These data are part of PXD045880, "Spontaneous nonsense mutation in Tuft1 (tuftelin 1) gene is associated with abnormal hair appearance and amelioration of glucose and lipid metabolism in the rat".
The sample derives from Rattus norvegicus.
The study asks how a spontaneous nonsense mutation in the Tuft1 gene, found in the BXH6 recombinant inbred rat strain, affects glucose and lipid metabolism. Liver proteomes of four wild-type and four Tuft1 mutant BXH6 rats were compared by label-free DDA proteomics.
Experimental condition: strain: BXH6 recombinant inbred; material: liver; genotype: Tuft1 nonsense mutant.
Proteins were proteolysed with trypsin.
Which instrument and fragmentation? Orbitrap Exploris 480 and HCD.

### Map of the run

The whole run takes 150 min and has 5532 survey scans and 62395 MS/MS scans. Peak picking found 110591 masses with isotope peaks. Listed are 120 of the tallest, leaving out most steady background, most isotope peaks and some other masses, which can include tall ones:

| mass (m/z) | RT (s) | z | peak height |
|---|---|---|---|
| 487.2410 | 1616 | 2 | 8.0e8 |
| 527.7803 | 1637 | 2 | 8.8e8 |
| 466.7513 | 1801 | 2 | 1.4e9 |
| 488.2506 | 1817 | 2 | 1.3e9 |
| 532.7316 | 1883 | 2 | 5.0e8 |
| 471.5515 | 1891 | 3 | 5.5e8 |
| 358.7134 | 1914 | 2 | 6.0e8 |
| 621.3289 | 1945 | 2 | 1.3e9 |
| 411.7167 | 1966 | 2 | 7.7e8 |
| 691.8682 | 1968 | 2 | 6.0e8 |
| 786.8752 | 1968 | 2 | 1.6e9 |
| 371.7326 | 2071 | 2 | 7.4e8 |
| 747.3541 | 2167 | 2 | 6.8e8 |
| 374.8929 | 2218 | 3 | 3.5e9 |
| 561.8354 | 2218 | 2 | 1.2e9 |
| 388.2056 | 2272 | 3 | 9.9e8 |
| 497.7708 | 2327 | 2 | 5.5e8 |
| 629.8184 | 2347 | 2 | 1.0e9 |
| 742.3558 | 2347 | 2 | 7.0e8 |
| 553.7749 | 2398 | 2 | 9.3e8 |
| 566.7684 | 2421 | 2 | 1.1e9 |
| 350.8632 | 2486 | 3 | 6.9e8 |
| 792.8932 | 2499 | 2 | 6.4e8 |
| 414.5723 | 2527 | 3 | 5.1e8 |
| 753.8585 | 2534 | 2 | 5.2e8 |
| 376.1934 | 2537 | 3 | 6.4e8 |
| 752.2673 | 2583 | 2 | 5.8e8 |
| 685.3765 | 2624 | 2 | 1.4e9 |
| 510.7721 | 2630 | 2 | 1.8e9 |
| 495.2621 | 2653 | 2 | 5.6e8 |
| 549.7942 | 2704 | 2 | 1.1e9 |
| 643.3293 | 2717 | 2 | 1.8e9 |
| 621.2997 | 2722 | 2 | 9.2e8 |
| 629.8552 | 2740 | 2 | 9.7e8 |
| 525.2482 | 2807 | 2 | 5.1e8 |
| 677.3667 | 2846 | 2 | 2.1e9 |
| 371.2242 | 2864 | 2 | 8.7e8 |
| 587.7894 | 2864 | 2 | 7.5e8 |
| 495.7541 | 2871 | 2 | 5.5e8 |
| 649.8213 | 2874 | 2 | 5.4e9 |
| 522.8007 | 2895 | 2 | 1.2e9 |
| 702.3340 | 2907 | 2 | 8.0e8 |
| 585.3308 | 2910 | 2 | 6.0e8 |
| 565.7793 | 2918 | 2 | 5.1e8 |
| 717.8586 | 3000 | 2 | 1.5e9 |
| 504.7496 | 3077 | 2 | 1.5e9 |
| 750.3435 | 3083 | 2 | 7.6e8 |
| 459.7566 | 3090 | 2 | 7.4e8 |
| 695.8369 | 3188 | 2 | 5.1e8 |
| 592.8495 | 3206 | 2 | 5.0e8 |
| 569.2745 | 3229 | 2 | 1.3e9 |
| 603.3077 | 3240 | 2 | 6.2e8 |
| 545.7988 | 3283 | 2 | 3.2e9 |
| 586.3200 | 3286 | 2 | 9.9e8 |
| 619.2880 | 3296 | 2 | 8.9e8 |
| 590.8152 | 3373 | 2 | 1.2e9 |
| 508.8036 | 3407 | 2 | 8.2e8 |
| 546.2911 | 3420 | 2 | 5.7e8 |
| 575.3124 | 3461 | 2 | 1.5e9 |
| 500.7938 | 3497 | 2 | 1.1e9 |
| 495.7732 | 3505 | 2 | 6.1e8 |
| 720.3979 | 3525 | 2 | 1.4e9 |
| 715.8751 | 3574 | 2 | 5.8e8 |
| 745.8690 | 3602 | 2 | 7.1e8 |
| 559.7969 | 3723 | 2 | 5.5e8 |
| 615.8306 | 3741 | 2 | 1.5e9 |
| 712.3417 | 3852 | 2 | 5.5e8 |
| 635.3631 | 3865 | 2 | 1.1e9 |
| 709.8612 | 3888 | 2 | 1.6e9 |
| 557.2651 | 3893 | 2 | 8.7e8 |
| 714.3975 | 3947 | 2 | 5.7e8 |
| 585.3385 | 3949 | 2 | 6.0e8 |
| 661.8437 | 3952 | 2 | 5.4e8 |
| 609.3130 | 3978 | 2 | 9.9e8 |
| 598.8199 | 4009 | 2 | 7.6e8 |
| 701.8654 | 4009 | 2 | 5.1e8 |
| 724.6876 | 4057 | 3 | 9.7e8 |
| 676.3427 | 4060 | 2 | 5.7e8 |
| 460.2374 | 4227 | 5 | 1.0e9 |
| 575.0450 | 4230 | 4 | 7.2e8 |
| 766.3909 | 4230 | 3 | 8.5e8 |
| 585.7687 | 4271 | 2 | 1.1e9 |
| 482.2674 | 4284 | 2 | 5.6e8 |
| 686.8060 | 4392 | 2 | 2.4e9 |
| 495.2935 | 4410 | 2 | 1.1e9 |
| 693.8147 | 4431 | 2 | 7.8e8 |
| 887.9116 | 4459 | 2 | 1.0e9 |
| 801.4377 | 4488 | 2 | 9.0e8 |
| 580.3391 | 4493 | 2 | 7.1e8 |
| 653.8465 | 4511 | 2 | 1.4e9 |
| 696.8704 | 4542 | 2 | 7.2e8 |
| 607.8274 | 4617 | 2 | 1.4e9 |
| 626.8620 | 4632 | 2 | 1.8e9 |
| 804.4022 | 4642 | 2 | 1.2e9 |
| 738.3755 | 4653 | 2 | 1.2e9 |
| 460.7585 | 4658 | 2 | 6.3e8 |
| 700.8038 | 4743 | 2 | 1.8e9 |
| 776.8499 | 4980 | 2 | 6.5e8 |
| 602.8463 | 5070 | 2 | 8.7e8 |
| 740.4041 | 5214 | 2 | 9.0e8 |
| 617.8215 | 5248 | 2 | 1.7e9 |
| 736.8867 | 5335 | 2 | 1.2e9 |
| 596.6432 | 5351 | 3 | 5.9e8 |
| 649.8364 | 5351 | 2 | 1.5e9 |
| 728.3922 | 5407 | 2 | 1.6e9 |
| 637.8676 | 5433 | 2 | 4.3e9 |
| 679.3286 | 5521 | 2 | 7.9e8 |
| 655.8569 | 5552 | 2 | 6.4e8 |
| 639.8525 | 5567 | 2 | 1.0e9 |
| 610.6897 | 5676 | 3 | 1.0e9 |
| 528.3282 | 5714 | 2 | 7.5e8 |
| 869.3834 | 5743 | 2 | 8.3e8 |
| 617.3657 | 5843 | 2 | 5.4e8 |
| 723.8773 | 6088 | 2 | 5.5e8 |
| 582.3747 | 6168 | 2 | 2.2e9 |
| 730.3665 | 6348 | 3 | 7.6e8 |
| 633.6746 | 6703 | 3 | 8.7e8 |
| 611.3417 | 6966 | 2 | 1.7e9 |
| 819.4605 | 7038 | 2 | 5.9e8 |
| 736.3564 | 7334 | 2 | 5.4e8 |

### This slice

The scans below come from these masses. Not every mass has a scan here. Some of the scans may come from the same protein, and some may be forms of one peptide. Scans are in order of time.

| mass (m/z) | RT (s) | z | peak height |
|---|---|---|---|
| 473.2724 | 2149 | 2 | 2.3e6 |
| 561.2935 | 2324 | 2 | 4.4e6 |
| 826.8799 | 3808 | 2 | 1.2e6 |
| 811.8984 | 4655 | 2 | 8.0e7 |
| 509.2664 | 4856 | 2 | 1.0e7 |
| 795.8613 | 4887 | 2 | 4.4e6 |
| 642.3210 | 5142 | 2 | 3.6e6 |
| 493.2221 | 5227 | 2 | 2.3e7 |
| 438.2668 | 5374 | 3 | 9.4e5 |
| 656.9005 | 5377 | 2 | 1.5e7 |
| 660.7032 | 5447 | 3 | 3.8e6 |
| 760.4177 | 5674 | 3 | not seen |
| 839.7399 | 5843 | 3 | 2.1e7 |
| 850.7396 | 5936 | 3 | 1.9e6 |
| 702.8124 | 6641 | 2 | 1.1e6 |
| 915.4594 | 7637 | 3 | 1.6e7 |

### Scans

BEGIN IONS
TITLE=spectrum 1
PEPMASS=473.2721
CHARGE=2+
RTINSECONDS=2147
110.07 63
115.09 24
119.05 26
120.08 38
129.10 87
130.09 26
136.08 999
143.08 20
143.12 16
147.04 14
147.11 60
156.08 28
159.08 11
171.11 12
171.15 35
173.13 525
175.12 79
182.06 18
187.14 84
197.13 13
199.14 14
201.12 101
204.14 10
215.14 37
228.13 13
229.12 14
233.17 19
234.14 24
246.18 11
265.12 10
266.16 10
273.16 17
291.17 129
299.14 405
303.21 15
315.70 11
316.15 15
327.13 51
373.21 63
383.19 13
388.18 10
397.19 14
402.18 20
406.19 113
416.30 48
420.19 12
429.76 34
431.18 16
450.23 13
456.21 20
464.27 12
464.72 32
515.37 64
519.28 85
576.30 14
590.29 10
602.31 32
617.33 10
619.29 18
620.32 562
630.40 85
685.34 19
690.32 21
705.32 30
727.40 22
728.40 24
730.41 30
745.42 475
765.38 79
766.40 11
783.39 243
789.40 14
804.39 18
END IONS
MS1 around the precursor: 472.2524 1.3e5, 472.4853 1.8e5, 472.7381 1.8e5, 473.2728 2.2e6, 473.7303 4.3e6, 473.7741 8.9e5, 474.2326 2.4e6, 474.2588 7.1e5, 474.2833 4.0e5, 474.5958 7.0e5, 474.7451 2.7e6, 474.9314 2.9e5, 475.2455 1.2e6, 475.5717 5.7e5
Likeliest peptide: SIDDVIKR
How sure: firm, 99%
From: Aldehyde dehydrogenase 1A1 (Aldh1a1, P51647)
Assigned peaks:
| m/z | ion |
|---|---|
| 173.13 | a2 |
| 175.12 | y1 |
| 201.12 | b2 |
| 303.21 | y2 |
| 315.70 | y5(2+) |
| 316.15 | b3 |
| 373.21 | y6(2+) |
| 416.30 | y3 |
| 429.76 | y7(2+) |
| 431.18 | b4 |
| 464.27 | precursor-H2O(2+) |
| 515.37 | y4 |
| 630.40 | y5 |
| 727.40 | y6-H2O |
| 728.40 | y6-NH3 |
| 745.42 | y6 |

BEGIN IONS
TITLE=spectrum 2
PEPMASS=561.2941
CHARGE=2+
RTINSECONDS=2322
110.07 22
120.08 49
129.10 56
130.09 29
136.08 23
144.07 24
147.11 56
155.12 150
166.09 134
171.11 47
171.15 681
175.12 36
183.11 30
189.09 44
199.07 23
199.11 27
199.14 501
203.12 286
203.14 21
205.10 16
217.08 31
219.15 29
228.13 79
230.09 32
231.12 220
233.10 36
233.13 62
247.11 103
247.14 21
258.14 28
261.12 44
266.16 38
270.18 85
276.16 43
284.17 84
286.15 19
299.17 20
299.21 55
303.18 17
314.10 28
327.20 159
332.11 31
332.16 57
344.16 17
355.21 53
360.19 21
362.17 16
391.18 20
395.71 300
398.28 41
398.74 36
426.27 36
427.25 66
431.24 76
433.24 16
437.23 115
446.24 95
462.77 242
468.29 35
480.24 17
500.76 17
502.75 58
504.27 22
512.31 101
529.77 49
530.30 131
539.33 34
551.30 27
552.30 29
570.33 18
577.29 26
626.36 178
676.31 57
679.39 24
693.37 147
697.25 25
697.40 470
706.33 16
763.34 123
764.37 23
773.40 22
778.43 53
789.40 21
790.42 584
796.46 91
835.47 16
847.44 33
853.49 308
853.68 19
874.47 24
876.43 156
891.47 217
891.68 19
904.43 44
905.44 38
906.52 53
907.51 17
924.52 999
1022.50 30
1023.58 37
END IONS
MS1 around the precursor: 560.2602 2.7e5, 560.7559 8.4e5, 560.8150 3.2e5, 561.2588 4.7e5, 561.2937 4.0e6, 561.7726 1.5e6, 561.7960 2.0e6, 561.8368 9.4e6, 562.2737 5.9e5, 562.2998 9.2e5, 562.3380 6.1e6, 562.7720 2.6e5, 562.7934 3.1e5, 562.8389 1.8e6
Likeliest peptide: VMTPYVQQR
How sure: firm, 99%
From: Progestin and adipoQ receptor family member 9 (Paqr9, A0ABK0LBD5)
Assigned peaks:
| m/z | ion |
|---|---|
| 136.08 | imm(Y) |
| 175.12 | y1 |
| 203.12 | a2 |
| 231.12 | b2 |
| 286.15 | y2-NH3 |
| 303.18 | y2 |
| 332.16 | b3 |
| 344.16 | int(TPY-H2O) |
| 362.17 | int(TPY) |
| 395.71 | y6(2+) |
| 431.24 | y3 |
| 437.23 | y7-H2O(2+) |
| 446.24 | y7(2+) |
| 502.75 | y8-H2O(2+) |
| 530.30 | y4 |
| 693.37 | y5 |
| 773.40 | y6-NH3 |
| 790.42 | y6 |
| 891.47 | y7 |
| 1022.50 | y8 |
Probably co-isolated: VM[+15.9949]IGESVDEK (2+, m/z 561.77): y1 147.11, b2 247.11, y2 276.16, b3 360.19, y3 391.18, y6 706.33, y7 763.34, y8 876.43

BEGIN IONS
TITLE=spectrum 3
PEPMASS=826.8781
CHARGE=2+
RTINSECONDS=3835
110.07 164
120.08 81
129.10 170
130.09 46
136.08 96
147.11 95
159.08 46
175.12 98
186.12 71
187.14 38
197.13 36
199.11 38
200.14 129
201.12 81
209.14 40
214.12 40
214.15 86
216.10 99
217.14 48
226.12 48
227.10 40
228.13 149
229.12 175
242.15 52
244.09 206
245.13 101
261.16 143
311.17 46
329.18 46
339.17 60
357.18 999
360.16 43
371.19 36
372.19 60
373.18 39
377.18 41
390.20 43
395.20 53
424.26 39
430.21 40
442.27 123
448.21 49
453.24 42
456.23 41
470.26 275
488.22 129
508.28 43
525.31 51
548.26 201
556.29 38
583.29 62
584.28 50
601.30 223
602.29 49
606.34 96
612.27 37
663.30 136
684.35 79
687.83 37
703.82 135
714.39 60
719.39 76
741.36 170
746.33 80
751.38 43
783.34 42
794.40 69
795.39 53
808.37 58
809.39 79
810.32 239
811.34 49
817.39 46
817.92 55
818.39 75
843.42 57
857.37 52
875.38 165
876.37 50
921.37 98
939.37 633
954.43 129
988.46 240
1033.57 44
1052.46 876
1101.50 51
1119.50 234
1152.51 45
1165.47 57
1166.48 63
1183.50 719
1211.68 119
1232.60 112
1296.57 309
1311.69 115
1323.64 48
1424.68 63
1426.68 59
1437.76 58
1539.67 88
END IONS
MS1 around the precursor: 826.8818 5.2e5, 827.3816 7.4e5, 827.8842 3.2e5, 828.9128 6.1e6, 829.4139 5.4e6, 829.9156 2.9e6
Likeliest peptide: IDQLMIEM[+15.9949]DGTENK
How sure: firm, 99%
From: Alpha-enolase (Eno1, P04764)
Assigned peaks:
| m/z | ion |
|---|---|
| 129.10 | y1-H2O |
| 130.09 | y1-NH3 |
| 147.11 | y1 |
| 159.08 | int(GT) |
| 201.12 | a2 |
| 214.15 | int(QL-CO) |
| 216.10 | int(DQ-CO) |
| 217.14 | int(LM-CO) |
| 229.12 | b2 |
| 242.15 | int(QL) |
| 244.09 | int(DQ) |
| 245.13 | int(LM) |
| 261.16 | y2 |
| 329.18 | a3 |
| 339.17 | b3-H2O |
| 357.18 | b3 |
| 372.19 | y3-H2O |
| 390.20 | y3 |
| 442.27 | a4 |
| 453.24 | b4-NH3 |
| 470.26 | b4 |
| 488.22 | int(DQLM) |
| 548.26 | y5 |
| 583.29 | b5-H2O |
| 584.28 | b5-NH3 |
| 601.30 | b5 |
| 663.30 | y6 |
| 703.82 | y12-H2O(2+) |
| 714.39 | b6 |
| 746.33 | y7-CH4SO |
| 810.32 | y7 |
| 843.42 | b7 |
| 875.38 | y8-CH4SO |
| 921.37 | y8-H2O |
| 939.37 | y8 |
| 988.46 | y9-CH4SO |
| 1052.46 | y9 |
| 1119.50 | y10-CH4SO |
| 1165.47 | y10-H2O |
| 1166.48 | y10-NH3 |
| 1183.50 | y10 |
| 1296.57 | y11 |
| 1539.67 | y13 |

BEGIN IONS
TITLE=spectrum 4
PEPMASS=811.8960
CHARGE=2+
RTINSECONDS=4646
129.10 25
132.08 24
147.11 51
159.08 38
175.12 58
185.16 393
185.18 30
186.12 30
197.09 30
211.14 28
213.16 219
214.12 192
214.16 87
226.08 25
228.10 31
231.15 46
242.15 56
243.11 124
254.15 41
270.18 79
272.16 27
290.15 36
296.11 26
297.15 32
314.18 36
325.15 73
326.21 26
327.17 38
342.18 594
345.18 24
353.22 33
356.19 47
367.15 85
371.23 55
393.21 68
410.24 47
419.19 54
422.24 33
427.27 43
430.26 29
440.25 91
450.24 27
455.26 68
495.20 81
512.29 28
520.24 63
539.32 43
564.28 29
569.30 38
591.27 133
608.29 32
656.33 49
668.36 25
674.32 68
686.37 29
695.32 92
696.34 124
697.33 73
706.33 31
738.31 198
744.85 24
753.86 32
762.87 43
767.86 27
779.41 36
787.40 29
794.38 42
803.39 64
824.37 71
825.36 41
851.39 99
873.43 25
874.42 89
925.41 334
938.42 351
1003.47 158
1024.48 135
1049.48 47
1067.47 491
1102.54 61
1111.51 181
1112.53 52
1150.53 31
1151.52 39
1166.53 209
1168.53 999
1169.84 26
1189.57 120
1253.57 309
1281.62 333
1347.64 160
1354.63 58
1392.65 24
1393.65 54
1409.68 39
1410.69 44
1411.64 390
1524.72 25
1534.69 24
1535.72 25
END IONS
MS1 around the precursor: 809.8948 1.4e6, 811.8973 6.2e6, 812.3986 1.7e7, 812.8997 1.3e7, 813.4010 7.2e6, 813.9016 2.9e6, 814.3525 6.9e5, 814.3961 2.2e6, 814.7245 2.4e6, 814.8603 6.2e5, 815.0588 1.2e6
Likeliest peptide: VNQIGSVTESLQAC[+45.9877]K
How sure: tentative, 50%
Close rivals: VNQIGSVTESIQAC[+45.9877]K (tentative, 50%)
From: Alpha-enolase (Eno1, P04764) (or a close relative)
Assigned peaks, taking the likeliest candidate:
| m/z | ion |
|---|---|
| 129.10 | y1-H2O |
| 147.11 | y1 |
| 186.12 | a2 |
| 197.09 | b2-NH3 |
| 214.12 | b2 |
| 214.16 | int(QI-CO) |
| 242.15 | int(QI) |
| 243.11 | int(NQ) |
| 296.11 | y2 |
| 314.18 | a3 |
| 325.15 | b3-NH3 |
| 342.18 | b3 |
| 345.18 | int(GSVT) |
| 356.19 | int(NQI) |
| 367.15 | y3 |
| 427.27 | a4 |
| 455.26 | b4 |
| 608.29 | y5 |
| 695.32 | y6 |
| 696.34 | y13-H2O(2+) |
| 753.86 | y14-NH3(2+) |
| 803.39 | precursor-NH3(2+) |
| 824.37 | y7 |
| 925.41 | y8 |
| 1024.48 | y9 |
| 1111.51 | y10 |
| 1150.53 | y11-H2O |
| 1151.52 | y11-NH3 |
| 1168.53 | y11 |
| 1281.62 | y12 |
| 1392.65 | y13-NH3 |
| 1409.68 | y13 |
| 1410.69 | y13 iso1 |

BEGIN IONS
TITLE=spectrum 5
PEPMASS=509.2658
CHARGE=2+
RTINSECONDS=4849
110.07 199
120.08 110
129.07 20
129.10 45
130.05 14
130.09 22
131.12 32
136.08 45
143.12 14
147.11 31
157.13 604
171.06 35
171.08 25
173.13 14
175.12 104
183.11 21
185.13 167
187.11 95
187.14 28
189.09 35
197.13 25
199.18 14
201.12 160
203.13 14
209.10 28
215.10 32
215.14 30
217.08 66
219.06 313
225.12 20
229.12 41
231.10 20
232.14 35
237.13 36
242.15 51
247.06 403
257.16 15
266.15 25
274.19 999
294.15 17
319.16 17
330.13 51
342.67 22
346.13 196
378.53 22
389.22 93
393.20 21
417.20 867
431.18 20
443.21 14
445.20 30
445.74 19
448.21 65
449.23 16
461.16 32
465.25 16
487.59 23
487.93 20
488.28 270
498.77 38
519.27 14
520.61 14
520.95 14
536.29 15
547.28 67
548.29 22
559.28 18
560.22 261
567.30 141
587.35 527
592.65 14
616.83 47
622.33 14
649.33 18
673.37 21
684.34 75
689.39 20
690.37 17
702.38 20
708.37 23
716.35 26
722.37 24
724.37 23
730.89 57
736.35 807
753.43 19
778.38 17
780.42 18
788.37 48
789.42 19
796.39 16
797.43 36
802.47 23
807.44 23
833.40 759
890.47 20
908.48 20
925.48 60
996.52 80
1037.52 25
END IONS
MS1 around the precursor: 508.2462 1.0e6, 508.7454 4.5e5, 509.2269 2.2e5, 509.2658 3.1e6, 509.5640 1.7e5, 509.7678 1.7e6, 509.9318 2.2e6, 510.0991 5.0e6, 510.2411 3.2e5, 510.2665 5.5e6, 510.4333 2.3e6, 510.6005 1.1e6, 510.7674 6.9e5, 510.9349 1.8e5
Likeliest peptide: ALPC[+45.9877]VVDVR
How sure: firm, 99%
From: Hydroxysteroid dehydrogenase-like protein 2 (Hsdl2, Q4V8F9)
Assigned peaks:
| m/z | ion |
|---|---|
| 157.13 | a2 |
| 175.12 | y1 |
| 185.13 | b2 |
| 187.11 | int(VD-CO) |
| 215.10 | int(VD) |
| 219.06 | int(PC[+45.9877]-CO) |
| 247.06 | int(PC[+45.9877]) |
| 257.16 | y2-NH3 |
| 274.19 | y2 |
| 346.13 | int(PC[+45.9877]V) |
| 389.22 | y3 |
| 417.20 | y7(2+) |
| 431.18 | b4 |
| 445.20 | int(PC[+45.9877]VV) |
| 488.28 | y4 |
| 560.22 | int(PC[+45.9877]VVD) |
| 587.35 | y5 |
| 736.35 | y6 |
| 833.40 | y7 |

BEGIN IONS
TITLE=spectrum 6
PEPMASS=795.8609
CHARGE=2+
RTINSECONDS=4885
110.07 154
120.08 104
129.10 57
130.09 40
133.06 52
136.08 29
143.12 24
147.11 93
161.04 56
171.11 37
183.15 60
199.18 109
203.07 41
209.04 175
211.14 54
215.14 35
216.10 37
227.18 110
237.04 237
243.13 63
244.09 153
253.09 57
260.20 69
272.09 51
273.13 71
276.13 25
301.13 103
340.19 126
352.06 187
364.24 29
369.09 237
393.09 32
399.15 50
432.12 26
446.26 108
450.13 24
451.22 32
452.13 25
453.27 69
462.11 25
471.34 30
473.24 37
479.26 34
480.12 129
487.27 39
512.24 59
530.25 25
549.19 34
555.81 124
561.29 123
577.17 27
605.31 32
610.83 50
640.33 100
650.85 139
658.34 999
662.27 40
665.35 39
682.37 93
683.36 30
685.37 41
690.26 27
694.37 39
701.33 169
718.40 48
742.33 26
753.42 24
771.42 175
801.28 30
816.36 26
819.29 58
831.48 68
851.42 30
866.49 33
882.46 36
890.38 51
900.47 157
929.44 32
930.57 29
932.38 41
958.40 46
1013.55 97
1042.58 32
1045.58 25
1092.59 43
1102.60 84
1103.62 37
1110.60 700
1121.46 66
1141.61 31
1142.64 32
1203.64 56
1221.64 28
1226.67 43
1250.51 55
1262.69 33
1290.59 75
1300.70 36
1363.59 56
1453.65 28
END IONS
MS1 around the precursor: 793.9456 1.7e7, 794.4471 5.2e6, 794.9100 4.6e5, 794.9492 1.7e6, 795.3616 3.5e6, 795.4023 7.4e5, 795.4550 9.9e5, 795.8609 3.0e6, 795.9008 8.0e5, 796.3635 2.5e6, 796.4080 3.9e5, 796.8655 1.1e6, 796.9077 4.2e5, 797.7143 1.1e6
Likeliest peptide: HYC[+45.9877]VILDPMGPDGK
How sure: good, 90%
From: Major vault protein (Mvp, Q62667)
Assigned peaks:
| m/z | ion |
|---|---|
| 110.07 | imm(H) |
| 129.10 | y1-H2O |
| 130.09 | y1-NH3 |
| 136.08 | imm(Y) |
| 147.11 | y1 |
| 273.13 | a2 |
| 301.13 | b2 |
| 432.12 | b3-H2O |
| 450.13 | b3 |
| 473.24 | y5 |
| 549.19 | b4 |
| 662.27 | b5 |
| 701.33 | y7 |
| 816.36 | y8 |
| 890.38 | b7 |
| 929.44 | y9 |
| 1290.59 | y12 |
| 1453.65 | y13 |

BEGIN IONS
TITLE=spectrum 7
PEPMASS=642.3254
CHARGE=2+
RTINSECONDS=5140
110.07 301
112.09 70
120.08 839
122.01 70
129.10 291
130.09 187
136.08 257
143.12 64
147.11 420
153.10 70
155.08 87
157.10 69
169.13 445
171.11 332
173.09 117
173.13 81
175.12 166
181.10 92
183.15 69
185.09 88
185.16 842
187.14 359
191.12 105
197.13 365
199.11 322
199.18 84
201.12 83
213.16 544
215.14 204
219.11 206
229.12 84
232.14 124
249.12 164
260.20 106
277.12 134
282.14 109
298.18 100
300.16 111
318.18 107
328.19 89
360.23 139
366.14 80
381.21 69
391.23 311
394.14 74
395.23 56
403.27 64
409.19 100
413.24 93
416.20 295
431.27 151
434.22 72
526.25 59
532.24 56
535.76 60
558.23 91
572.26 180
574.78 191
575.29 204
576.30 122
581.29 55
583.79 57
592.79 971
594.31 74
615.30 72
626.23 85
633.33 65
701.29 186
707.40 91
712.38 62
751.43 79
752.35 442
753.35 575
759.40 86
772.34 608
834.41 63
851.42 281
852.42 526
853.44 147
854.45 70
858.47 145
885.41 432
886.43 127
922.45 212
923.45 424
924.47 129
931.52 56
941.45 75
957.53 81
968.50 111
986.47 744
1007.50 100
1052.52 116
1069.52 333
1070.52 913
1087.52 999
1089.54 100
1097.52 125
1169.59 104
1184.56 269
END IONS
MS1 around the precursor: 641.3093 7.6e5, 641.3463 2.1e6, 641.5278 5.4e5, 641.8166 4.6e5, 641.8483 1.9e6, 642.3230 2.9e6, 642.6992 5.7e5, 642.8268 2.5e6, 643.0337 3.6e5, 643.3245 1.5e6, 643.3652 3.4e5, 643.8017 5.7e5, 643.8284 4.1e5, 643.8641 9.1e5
Likeliest peptide: VPTTLAEYC[+45.9877]IK
How sure: firm, 99%
From: E2 ubiquitin-conjugating enzyme (Ube2r2, B2RZ96)
Assigned peaks:
| m/z | ion |
|---|---|
| 129.10 | y1-H2O |
| 130.09 | y1-NH3 |
| 136.08 | imm(Y) |
| 147.11 | y1 |
| 169.13 | a2 |
| 197.13 | b2 |
| 260.20 | y2 |
| 282.14 | int(PTT-H2O) |
| 298.18 | b3 |
| 300.16 | int(PTT) |
| 381.21 | b4-H2O |
| 409.19 | y3 |
| 413.24 | int(PTTL) |
| 434.22 | y7-H2O(2+) |
| 572.26 | y4 |
| 583.79 | y10-H2O(2+) |
| 592.79 | y10(2+) |
| 712.38 | b7 |
| 772.34 | y6 |
| 885.41 | y7 |
| 986.47 | y8 |
| 1087.52 | y9 |
| 1184.56 | y10 |

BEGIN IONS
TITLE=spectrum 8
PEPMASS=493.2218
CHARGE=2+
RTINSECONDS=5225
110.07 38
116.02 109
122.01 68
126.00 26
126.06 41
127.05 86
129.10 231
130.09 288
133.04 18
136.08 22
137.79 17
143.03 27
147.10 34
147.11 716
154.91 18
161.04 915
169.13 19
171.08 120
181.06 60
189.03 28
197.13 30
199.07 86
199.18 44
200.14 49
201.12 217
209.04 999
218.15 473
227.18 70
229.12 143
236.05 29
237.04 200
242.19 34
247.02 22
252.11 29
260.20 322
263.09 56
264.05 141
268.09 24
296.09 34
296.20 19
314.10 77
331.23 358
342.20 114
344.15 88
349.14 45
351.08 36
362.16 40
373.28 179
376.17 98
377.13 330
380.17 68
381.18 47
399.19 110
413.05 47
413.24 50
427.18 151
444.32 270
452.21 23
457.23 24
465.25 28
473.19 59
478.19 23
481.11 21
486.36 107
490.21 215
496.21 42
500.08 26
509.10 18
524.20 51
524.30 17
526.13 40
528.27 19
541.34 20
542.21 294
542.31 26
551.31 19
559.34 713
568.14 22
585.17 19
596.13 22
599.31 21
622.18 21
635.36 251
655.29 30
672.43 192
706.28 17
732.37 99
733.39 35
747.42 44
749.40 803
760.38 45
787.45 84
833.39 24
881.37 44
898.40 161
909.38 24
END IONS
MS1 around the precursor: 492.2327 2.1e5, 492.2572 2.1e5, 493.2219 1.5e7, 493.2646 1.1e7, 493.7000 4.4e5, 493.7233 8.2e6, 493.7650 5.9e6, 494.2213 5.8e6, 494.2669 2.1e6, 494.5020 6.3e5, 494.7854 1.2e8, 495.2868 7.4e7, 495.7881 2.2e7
Likeliest peptide: SC[+45.9877]NC[+45.9877]LLLK
How sure: firm, 99%
From: Alpha-enolase (Eno1, P04764)
Assigned peaks:
| m/z | ion |
|---|---|
| 129.10 | y1-H2O |
| 130.09 | y1-NH3 |
| 147.11 | y1 |
| 209.04 | a2 |
| 237.04 | b2 |
| 242.19 | y2-H2O |
| 260.20 | y2 |
| 351.08 | b3 |
| 373.28 | y3 |
| 376.17 | int(C[+45.9877]LL) |
| 377.13 | int(NC[+45.9877]L) |
| 413.05 | int(C[+45.9877]NC[+45.9877]) |
| 486.36 | y4 |
| 490.21 | int(NC[+45.9877]LL) |
| 500.08 | b4 |
| 526.13 | int(C[+45.9877]NC[+45.9877]L) |
| 596.13 | b5-NH3 |
| 635.36 | y5 |
| 732.37 | y6-NH3 |
| 749.40 | y6 |
| 881.37 | y7-NH3 |
| 898.40 | y7 |

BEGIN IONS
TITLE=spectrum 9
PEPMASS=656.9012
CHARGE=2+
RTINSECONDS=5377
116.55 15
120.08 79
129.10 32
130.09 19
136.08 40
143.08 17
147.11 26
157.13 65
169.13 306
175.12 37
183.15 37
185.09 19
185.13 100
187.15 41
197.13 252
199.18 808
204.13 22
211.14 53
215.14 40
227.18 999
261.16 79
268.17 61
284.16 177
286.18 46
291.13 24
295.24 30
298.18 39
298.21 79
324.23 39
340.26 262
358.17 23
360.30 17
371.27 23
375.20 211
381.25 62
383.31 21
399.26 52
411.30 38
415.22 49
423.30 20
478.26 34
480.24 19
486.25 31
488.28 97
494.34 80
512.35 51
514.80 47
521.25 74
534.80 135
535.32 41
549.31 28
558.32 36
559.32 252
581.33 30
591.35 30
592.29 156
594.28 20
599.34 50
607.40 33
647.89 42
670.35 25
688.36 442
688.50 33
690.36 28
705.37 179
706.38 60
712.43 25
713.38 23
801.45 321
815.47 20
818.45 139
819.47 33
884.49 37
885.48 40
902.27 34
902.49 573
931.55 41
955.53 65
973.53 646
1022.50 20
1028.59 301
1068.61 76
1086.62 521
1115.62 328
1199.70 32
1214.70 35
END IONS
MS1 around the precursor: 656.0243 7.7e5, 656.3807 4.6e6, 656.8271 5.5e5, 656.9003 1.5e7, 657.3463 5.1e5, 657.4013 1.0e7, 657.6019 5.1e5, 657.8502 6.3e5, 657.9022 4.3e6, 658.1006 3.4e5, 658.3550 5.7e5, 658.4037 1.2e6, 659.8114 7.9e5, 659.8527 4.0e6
Likeliest peptide: LLLATIEAINGGK
How sure: firm, 99%
From: Aldehyde dehydrogenase 1A1 (Aldh1a1, P51647)
Assigned peaks:
| m/z | ion |
|---|---|
| 129.10 | y1-H2O |
| 130.09 | y1-NH3 |
| 147.11 | y1 |
| 157.13 | int(LA-CO) |
| 185.13 | int(LA) |
| 187.15 | int(TI-CO) |
| 197.13 | int(TI-H2O) |
| 199.18 | a2 |
| 204.13 | y2 |
| 215.14 | int(TI) |
| 227.18 | b2 |
| 261.16 | y3 |
| 268.17 | int(LAT-H2O) |
| 286.18 | int(LAT) |
| 298.21 | int(LLA) |
| 340.26 | b3 |
| 358.17 | y4-NH3 |
| 375.20 | y4 |
| 399.26 | int(LLAT) |
| 411.30 | b4 |
| 415.22 | int(ATIE) |
| 478.26 | y10-H2O(2+) |
| 488.28 | y5 |
| 512.35 | b5 |
| 534.80 | y11-H2O(2+) |
| 559.32 | y6 |
| 591.35 | y12-H2O(2+) |
| 647.89 | precursor-H2O(2+) |
| 670.35 | y7-H2O |
| 688.36 | y7 |
| 801.45 | y8 |
| 884.49 | y9-H2O |
| 902.49 | y9 |
| 955.53 | y10-H2O |
| 973.53 | y10 |
| 1068.61 | y11-H2O |
| 1086.62 | y11 |
| 1199.70 | y12 |

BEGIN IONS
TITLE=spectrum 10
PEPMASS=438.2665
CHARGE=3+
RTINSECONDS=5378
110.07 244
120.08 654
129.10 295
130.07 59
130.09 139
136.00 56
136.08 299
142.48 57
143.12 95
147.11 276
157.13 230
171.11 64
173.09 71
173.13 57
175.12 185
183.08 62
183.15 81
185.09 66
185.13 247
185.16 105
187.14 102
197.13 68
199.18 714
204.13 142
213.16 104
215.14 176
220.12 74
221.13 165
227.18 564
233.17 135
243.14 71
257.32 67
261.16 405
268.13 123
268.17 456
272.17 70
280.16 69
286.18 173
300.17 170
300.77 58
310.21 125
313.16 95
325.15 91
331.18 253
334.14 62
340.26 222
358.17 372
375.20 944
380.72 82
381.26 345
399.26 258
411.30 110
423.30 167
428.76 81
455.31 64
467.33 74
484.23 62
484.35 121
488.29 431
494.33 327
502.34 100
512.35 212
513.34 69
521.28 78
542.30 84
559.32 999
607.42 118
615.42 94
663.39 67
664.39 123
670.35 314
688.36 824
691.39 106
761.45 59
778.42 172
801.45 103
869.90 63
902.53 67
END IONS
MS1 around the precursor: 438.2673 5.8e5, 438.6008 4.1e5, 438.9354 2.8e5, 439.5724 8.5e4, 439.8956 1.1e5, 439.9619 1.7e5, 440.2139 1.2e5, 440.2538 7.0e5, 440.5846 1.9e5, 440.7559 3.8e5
Same neutral mass as scan 9, at another charge and at about the same time. The peaks in common include scan 9's y1, y2, y3, y4, y5, y6, y7 and y8.
Likeliest peptide: LLLATIEAINGGK
How sure: firm, 99%
From: Aldehyde dehydrogenase 1A1 (Aldh1a1, P51647)
Assigned peaks:
| m/z | ion |
|---|---|
| 129.10 | y1-H2O |
| 130.09 | y1-NH3 |
| 147.11 | y1 |
| 157.13 | int(LA-CO) |
| 173.09 | int(AT) |
| 185.13 | int(LA) |
| 187.14 | int(TI-CO) |
| 197.13 | int(TI-H2O) |
| 199.18 | a2 |
| 204.13 | y2 |
| 215.14 | int(TI) |
| 227.18 | b2 |
| 243.14 | int(IE) |
| 261.16 | y3 |
| 268.17 | int(LAT-H2O) |
| 280.16 | y6(2+) |
| 286.18 | int(LAT) |
| 340.26 | b3 |
| 358.17 | y4-NH3 |
| 375.20 | y4 |
| 399.26 | int(LLAT) |
| 411.30 | b4 |
| 484.35 | a5 |
| 488.29 | y5 |
| 494.33 | b5-H2O |
| 512.35 | b5 |
| 542.30 | y6-NH3 |
| 559.32 | y6 |
| 607.42 | b6-H2O |
| 670.35 | y7-H2O |
| 688.36 | y7 |
| 801.45 | y8 |

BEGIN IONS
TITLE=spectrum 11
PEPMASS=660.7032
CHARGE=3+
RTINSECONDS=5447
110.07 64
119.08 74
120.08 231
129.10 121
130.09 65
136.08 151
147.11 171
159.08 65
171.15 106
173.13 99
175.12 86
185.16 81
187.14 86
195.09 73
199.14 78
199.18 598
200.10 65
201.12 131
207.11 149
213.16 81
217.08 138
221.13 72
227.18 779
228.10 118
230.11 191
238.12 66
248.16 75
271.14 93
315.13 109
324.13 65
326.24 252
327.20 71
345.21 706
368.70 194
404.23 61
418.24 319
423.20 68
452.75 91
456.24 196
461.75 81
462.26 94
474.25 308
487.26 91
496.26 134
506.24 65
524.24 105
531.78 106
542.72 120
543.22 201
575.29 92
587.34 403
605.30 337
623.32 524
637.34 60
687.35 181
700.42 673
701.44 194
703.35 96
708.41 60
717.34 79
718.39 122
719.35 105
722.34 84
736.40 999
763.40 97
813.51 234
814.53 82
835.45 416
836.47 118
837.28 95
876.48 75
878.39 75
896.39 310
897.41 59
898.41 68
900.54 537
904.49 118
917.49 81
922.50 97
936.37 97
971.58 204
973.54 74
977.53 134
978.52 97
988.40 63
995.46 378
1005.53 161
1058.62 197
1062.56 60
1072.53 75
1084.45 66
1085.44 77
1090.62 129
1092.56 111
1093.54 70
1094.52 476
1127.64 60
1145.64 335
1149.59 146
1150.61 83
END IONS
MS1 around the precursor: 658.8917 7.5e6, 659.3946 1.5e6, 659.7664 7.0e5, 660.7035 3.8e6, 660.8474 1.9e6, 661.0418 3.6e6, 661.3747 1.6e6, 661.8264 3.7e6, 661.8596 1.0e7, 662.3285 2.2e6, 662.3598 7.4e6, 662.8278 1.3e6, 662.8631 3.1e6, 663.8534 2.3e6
Likeliest peptide: GHEVTVLVSSASILIEPTK
How sure: firm, 99%
From: UDP-glucuronosyltransferase 2B1 (Ugt2b1, P09875)
Assigned peaks:
| m/z | ion |
|---|---|
| 110.07 | imm(H) |
| 129.10 | y1-H2O |
| 130.09 | y1-NH3 |
| 147.11 | y1 |
| 159.08 | int(SA) |
| 173.13 | int(VT-CO) |
| 185.16 | int(VL-CO) |
| 195.09 | b2 |
| 199.18 | int(IL-CO) |
| 201.12 | int(VT) |
| 213.16 | int(VL) |
| 227.18 | int(IL) |
| 248.16 | y2 |
| 324.13 | b3 |
| 327.20 | y3-H2O |
| 345.21 | y3 |
| 368.70 | b7(2+) |
| 418.24 | b8(2+) |
| 423.20 | b4 |
| 452.75 | b9-H2O(2+) |
| 456.24 | y4-H2O |
| 461.75 | b9(2+) |
| 474.25 | y4 |
| 496.26 | b10-H2O(2+) |
| 506.24 | b5-H2O |
| 524.24 | b5 |
| 531.78 | b11-H2O(2+) |
| 575.29 | b12-H2O(2+) |
| 587.34 | y5 |
| 605.30 | b6-H2O |
| 623.32 | b6 |
| 700.42 | y6 |
| 718.39 | b7-H2O |
| 736.40 | b7 |
| 813.51 | y7 |
| 900.54 | y8 |
| 904.49 | b9-H2O |
| 922.50 | b9 |
| 971.58 | y9 |
| 1058.62 | y10 |
| 1062.56 | b11-H2O |
| 1127.64 | y11-H2O |
| 1145.64 | y11 |
| 1149.59 | b12-H2O |

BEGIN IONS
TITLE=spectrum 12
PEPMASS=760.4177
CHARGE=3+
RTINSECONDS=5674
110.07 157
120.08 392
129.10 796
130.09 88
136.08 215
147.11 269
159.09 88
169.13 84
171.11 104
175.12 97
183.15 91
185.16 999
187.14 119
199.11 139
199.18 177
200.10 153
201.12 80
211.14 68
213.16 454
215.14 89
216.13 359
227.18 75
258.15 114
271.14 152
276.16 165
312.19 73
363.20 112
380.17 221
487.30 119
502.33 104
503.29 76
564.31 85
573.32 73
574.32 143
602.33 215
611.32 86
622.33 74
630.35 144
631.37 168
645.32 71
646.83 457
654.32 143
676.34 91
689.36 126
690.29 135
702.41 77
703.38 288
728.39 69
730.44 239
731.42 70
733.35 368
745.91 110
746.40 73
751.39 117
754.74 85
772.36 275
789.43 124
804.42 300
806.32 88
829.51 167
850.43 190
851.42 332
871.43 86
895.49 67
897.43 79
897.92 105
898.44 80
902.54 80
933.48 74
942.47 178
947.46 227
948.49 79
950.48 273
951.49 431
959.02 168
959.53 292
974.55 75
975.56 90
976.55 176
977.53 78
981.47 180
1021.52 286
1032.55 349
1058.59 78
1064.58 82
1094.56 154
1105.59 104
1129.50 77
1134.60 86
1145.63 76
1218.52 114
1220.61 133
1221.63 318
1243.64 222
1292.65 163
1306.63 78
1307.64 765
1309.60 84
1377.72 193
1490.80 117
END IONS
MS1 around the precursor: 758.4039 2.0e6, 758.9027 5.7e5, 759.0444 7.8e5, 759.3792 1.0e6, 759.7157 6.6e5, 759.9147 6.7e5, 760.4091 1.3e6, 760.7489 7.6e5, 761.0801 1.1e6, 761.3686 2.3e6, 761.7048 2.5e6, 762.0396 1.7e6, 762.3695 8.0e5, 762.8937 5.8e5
Likeliest peptide: SKFGANAILGVSLAVC[+45.9877]KAGAVEK
How sure: firm, 99%
From: Alpha-enolase (Eno1, P04764)
Assigned peaks:
| m/z | ion |
|---|---|
| 120.08 | imm(F) |
| 129.10 | y1-H2O |
| 130.09 | y1-NH3 |
| 147.11 | y1 |
| 199.11 | b2-NH3 |
| 200.10 | int(AGA) |
| 216.13 | b2 |
| 258.15 | y2-H2O |
| 276.16 | y2 |
| 363.20 | b3 |
| 503.29 | y5 |
| 564.31 | b12-H2O(2+) |
| 573.32 | b12(2+) |
| 574.32 | y6 |
| 611.32 | y12(2+) |
| 676.34 | b7 |
| 689.36 | y14(2+) |
| 702.41 | y7 |
| 745.91 | y15(2+) |
| 754.74 | precursor-NH3(3+) |
| 789.43 | b8 |
| 851.42 | y8 |
| 950.48 | y9 |
| 959.02 | y20(2+) |
| 959.53 | b10 |
| 1021.52 | y10 |
| 1032.55 | y21(2+) |
| 1058.59 | b11 |
| 1134.60 | y11 |
| 1145.63 | b12 |
| 1221.63 | y12 |
| 1377.72 | y14 |
| 1490.80 | y15 |

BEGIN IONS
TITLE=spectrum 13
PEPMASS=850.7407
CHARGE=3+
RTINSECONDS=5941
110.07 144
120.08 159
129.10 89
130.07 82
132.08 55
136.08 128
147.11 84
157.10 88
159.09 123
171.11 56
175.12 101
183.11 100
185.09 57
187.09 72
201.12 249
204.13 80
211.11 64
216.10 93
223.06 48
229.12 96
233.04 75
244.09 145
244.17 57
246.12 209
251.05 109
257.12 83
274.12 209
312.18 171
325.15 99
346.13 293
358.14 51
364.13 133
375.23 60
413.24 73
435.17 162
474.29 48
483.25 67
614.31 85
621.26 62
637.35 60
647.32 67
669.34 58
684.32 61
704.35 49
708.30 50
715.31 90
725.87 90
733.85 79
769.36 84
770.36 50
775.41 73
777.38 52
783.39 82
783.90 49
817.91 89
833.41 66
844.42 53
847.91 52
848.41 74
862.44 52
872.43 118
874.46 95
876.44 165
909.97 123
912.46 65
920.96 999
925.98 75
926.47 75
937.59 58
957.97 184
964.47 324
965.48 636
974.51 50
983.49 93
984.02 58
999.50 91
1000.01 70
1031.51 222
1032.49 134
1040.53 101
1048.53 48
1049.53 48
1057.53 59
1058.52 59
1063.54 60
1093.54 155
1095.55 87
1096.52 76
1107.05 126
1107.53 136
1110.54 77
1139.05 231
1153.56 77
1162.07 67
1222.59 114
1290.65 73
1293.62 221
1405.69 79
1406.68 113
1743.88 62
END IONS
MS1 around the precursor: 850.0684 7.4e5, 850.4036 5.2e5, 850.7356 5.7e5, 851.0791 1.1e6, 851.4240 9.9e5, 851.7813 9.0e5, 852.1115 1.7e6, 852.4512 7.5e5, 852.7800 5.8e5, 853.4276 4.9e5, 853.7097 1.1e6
Likeliest peptide: SWSQFYSDVLGRPTTLTEM[+15.9949]MGK
How sure: tentative, 45%
Close rivals: SWSQFYSDVLGRPTTLTEMM[+15.9949]GK (tentative, 45%)
From: UDP-glucuronosyltransferase 2B1 (Ugt2b1, P09875)
Assigned peaks, taking the likeliest candidate:
| m/z | ion |
|---|---|
| 120.08 | imm(F) |
| 129.10 | y1-H2O |
| 136.08 | imm(Y) |
| 147.11 | y1 |
| 159.09 | imm(W) |
| 204.13 | y2 |
| 246.12 | a2 |
| 274.12 | b2 |
| 669.34 | y12(2+) |
| 725.87 | y13(2+) |
| 775.41 | y14(2+) |
| 862.44 | y8-CH4SO |
| 876.44 | y16(2+) |
| 957.97 | y17(2+) |
| 1031.51 | y18(2+) |
| 1107.05 | y20-CH4SO(2+) |
| 1139.05 | y20(2+) |

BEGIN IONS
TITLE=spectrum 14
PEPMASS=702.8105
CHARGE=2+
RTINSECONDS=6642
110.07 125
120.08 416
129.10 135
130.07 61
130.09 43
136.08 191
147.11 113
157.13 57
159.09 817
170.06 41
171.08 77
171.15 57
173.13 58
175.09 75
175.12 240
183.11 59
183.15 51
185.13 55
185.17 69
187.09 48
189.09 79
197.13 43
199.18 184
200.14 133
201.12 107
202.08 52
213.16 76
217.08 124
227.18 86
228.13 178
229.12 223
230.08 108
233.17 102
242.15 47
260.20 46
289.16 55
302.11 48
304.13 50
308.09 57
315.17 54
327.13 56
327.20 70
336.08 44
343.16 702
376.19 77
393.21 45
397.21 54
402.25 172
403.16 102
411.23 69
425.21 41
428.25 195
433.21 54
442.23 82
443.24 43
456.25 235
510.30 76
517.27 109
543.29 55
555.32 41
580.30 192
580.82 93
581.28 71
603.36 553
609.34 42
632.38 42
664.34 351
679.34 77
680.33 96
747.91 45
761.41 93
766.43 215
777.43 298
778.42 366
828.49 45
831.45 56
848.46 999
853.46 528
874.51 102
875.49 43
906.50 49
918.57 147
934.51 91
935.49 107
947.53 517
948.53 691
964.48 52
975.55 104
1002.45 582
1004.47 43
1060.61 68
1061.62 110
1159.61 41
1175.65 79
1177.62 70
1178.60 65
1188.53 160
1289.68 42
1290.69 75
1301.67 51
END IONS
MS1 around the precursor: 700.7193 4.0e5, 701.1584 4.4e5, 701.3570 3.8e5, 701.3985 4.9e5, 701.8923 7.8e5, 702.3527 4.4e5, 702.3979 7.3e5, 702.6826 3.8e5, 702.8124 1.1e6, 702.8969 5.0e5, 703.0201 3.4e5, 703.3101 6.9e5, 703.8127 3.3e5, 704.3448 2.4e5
Likeliest peptide: TDWC[+45.9877]SYPFALR
How sure: firm, 99%
From: Progestin and adipoQ receptor family member 9 (Paqr9, A0ABK0LBD5)
Assigned peaks:
| m/z | ion |
|---|---|
| 120.08 | imm(F) |
| 136.08 | imm(Y) |
| 159.09 | imm(W) |
| 175.12 | y1 |
| 189.09 | a2 |
| 217.08 | b2 |
| 403.16 | b3 |
| 603.36 | y5 |
| 766.43 | y6 |
| 853.46 | y7 |
| 1002.45 | y8 |
| 1188.53 | y9 |
Probably co-isolated: LDNLVAIFDINR (2+, m/z 701.89): b2 229.12, y2 289.16, b3 343.16, y3 402.25, b4 456.25, y4 517.27, b5 555.32, y5 664.34, y6 777.43, y7 848.46, y8 947.53, y9 1060.61

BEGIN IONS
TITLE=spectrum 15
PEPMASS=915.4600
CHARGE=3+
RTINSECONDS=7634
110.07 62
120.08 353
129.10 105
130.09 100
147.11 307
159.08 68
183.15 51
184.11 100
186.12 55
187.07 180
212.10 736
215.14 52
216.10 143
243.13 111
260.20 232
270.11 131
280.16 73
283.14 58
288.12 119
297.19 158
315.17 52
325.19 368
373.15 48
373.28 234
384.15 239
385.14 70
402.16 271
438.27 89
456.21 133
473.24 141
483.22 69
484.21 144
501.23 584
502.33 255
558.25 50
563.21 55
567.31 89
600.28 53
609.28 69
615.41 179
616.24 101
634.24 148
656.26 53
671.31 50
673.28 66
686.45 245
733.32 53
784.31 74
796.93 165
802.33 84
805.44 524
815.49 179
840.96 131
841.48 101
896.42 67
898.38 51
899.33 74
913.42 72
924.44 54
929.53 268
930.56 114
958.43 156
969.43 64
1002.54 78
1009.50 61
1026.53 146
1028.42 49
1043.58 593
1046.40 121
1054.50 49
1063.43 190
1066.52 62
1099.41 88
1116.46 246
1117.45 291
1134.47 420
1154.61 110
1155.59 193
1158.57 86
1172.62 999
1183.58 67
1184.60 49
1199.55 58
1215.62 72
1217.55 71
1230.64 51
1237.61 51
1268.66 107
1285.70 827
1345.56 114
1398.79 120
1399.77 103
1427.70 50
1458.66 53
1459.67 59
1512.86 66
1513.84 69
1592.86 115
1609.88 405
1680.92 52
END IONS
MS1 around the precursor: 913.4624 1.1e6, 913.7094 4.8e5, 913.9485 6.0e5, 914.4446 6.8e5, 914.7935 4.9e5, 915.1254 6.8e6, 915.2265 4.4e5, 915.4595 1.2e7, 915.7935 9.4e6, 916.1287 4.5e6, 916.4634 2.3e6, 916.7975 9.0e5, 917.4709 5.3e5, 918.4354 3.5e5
Likeliest peptide: DATNVGDEGGFAPNILENNEALELLK picked at isotope +1
How sure: good, 90%
Assigned peaks:
| m/z | ion |
|---|---|
| 120.08 | imm(F) |
| 129.10 | y1-H2O |
| 130.09 | y1-NH3 |
| 147.11 | y1 |
| 159.08 | a2 |
| 184.11 | int(PN-CO) |
| 187.07 | b2 |
| 212.10 | int(PN) |
| 215.14 | int(LE-CO) |
| 216.10 | int(TN) |
| 243.13 | int(LE) |
| 260.20 | y2 |
| 270.11 | b3-H2O |
| 283.14 | int(APN) |
| 288.12 | b3 |
| 315.17 | int(TNV) |
| 325.19 | int(PNI) |
| 373.28 | y3 |
| 384.15 | b4-H2O |
| 402.16 | b4 |
| 438.27 | int(PNIL) |
| 473.24 | a5 |
| 483.22 | b5-H2O |
| 484.21 | b5-NH3 |
| 501.23 | b5 |
| 502.33 | y4 |
| 558.25 | b6 |
| 567.31 | int(PNILE) |
| 615.41 | y5 |
| 673.28 | b7 |
| 686.45 | y6 |
| 784.31 | b8-H2O |
| 796.93 | y14-NH3(2+) |
| 805.44 | y14(2+) |
| 815.49 | y7 |
| 840.96 | y15(2+) |
| 899.33 | b10-NH3 |
| 929.53 | y8 |
| 1043.58 | y9 |
| 1046.40 | b11-NH3 |
| 1063.43 | b11 |
| 1116.46 | b12-H2O |
| 1117.45 | b12-NH3 |
| 1134.47 | b12 |
| 1154.61 | y10-H2O |
| 1155.59 | y10-NH3 |
| 1172.62 | y10 |
| 1268.66 | y11-NH3 |
| 1285.70 | y11 |
| 1345.56 | b14 |
| 1398.79 | y12 |
| 1458.66 | b15 |
| 1459.67 | b15 iso1 |
| 1592.86 | y14-NH3 |
| 1609.88 | y14 |
| 1680.92 | y15 |

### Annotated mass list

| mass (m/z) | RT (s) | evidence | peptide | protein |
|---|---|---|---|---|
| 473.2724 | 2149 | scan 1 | SIDDVIKR | Aldh1a1 |
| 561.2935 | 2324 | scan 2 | VMTPYVQQR | Paqr9 |
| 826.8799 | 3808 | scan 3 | IDQLMIEM[+15.9949]DGTENK | Eno1 |
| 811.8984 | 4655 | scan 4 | VNQIGSVTESLQAC[+45.9877]K (I or L uncertain) | Eno1 (or a close relative) |
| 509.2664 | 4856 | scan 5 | ALPC[+45.9877]VVDVR | Hsdl2 |
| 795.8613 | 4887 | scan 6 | HYC[+45.9877]VILDPMGPDGK | Mvp |
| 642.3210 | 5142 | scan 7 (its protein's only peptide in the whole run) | VPTTLAEYC[+45.9877]IK | Ube2r2 (rests on one peptide) |
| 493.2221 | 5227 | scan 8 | SC[+45.9877]NC[+45.9877]LLLK | Eno1 |
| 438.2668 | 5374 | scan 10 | LLLATIEAINGGK | Aldh1a1 |
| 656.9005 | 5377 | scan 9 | LLLATIEAINGGK | Aldh1a1 |
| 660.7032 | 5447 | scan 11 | GHEVTVLVSSASILIEPTK | Ugt2b1 |
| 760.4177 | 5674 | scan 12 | SKFGANAILGVSLAVC[+45.9877]KAGAVEK | Eno1 |
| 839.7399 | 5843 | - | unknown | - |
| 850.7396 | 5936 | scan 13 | SWSQFYSDVLGRPTTLTEM[+15.9949]MGK (site uncertain) | Ugt2b1 |
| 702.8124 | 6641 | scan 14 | TDWC[+45.9877]SYPFALR | Paqr9 |
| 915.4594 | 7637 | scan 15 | DATNVGDEGGFAPNILENNEALELLK picked at isotope +1 | - |

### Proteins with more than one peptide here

- Scans 1, 9 and 10: 2 peptides of Aldehyde dehydrogenase 1A1 (Aldh1a1, P51647). These scans cover residues 101-113 and 413-420 of its 501 residues.
- Scans 2 and 14: 2 peptides of Progestin and adipoQ receptor family member 9 (Paqr9, A0ABK0LBD5). These scans cover residues 183-191 and 229-239 of its 398 residues.
- Scans 3, 4, 8 and 12: 4 peptides of Alpha-enolase (Eno1, P04764). These scans cover residues 90-126 and 336-358 of its 434 residues. 1 of the peptides could also come from a close relative.
- Scans 11 and 13: 2 peptides of UDP-glucuronosyltransferase 2B1 (Ugt2b1, P09875). These scans cover residues 50-68 and 232-253 of its 529 residues.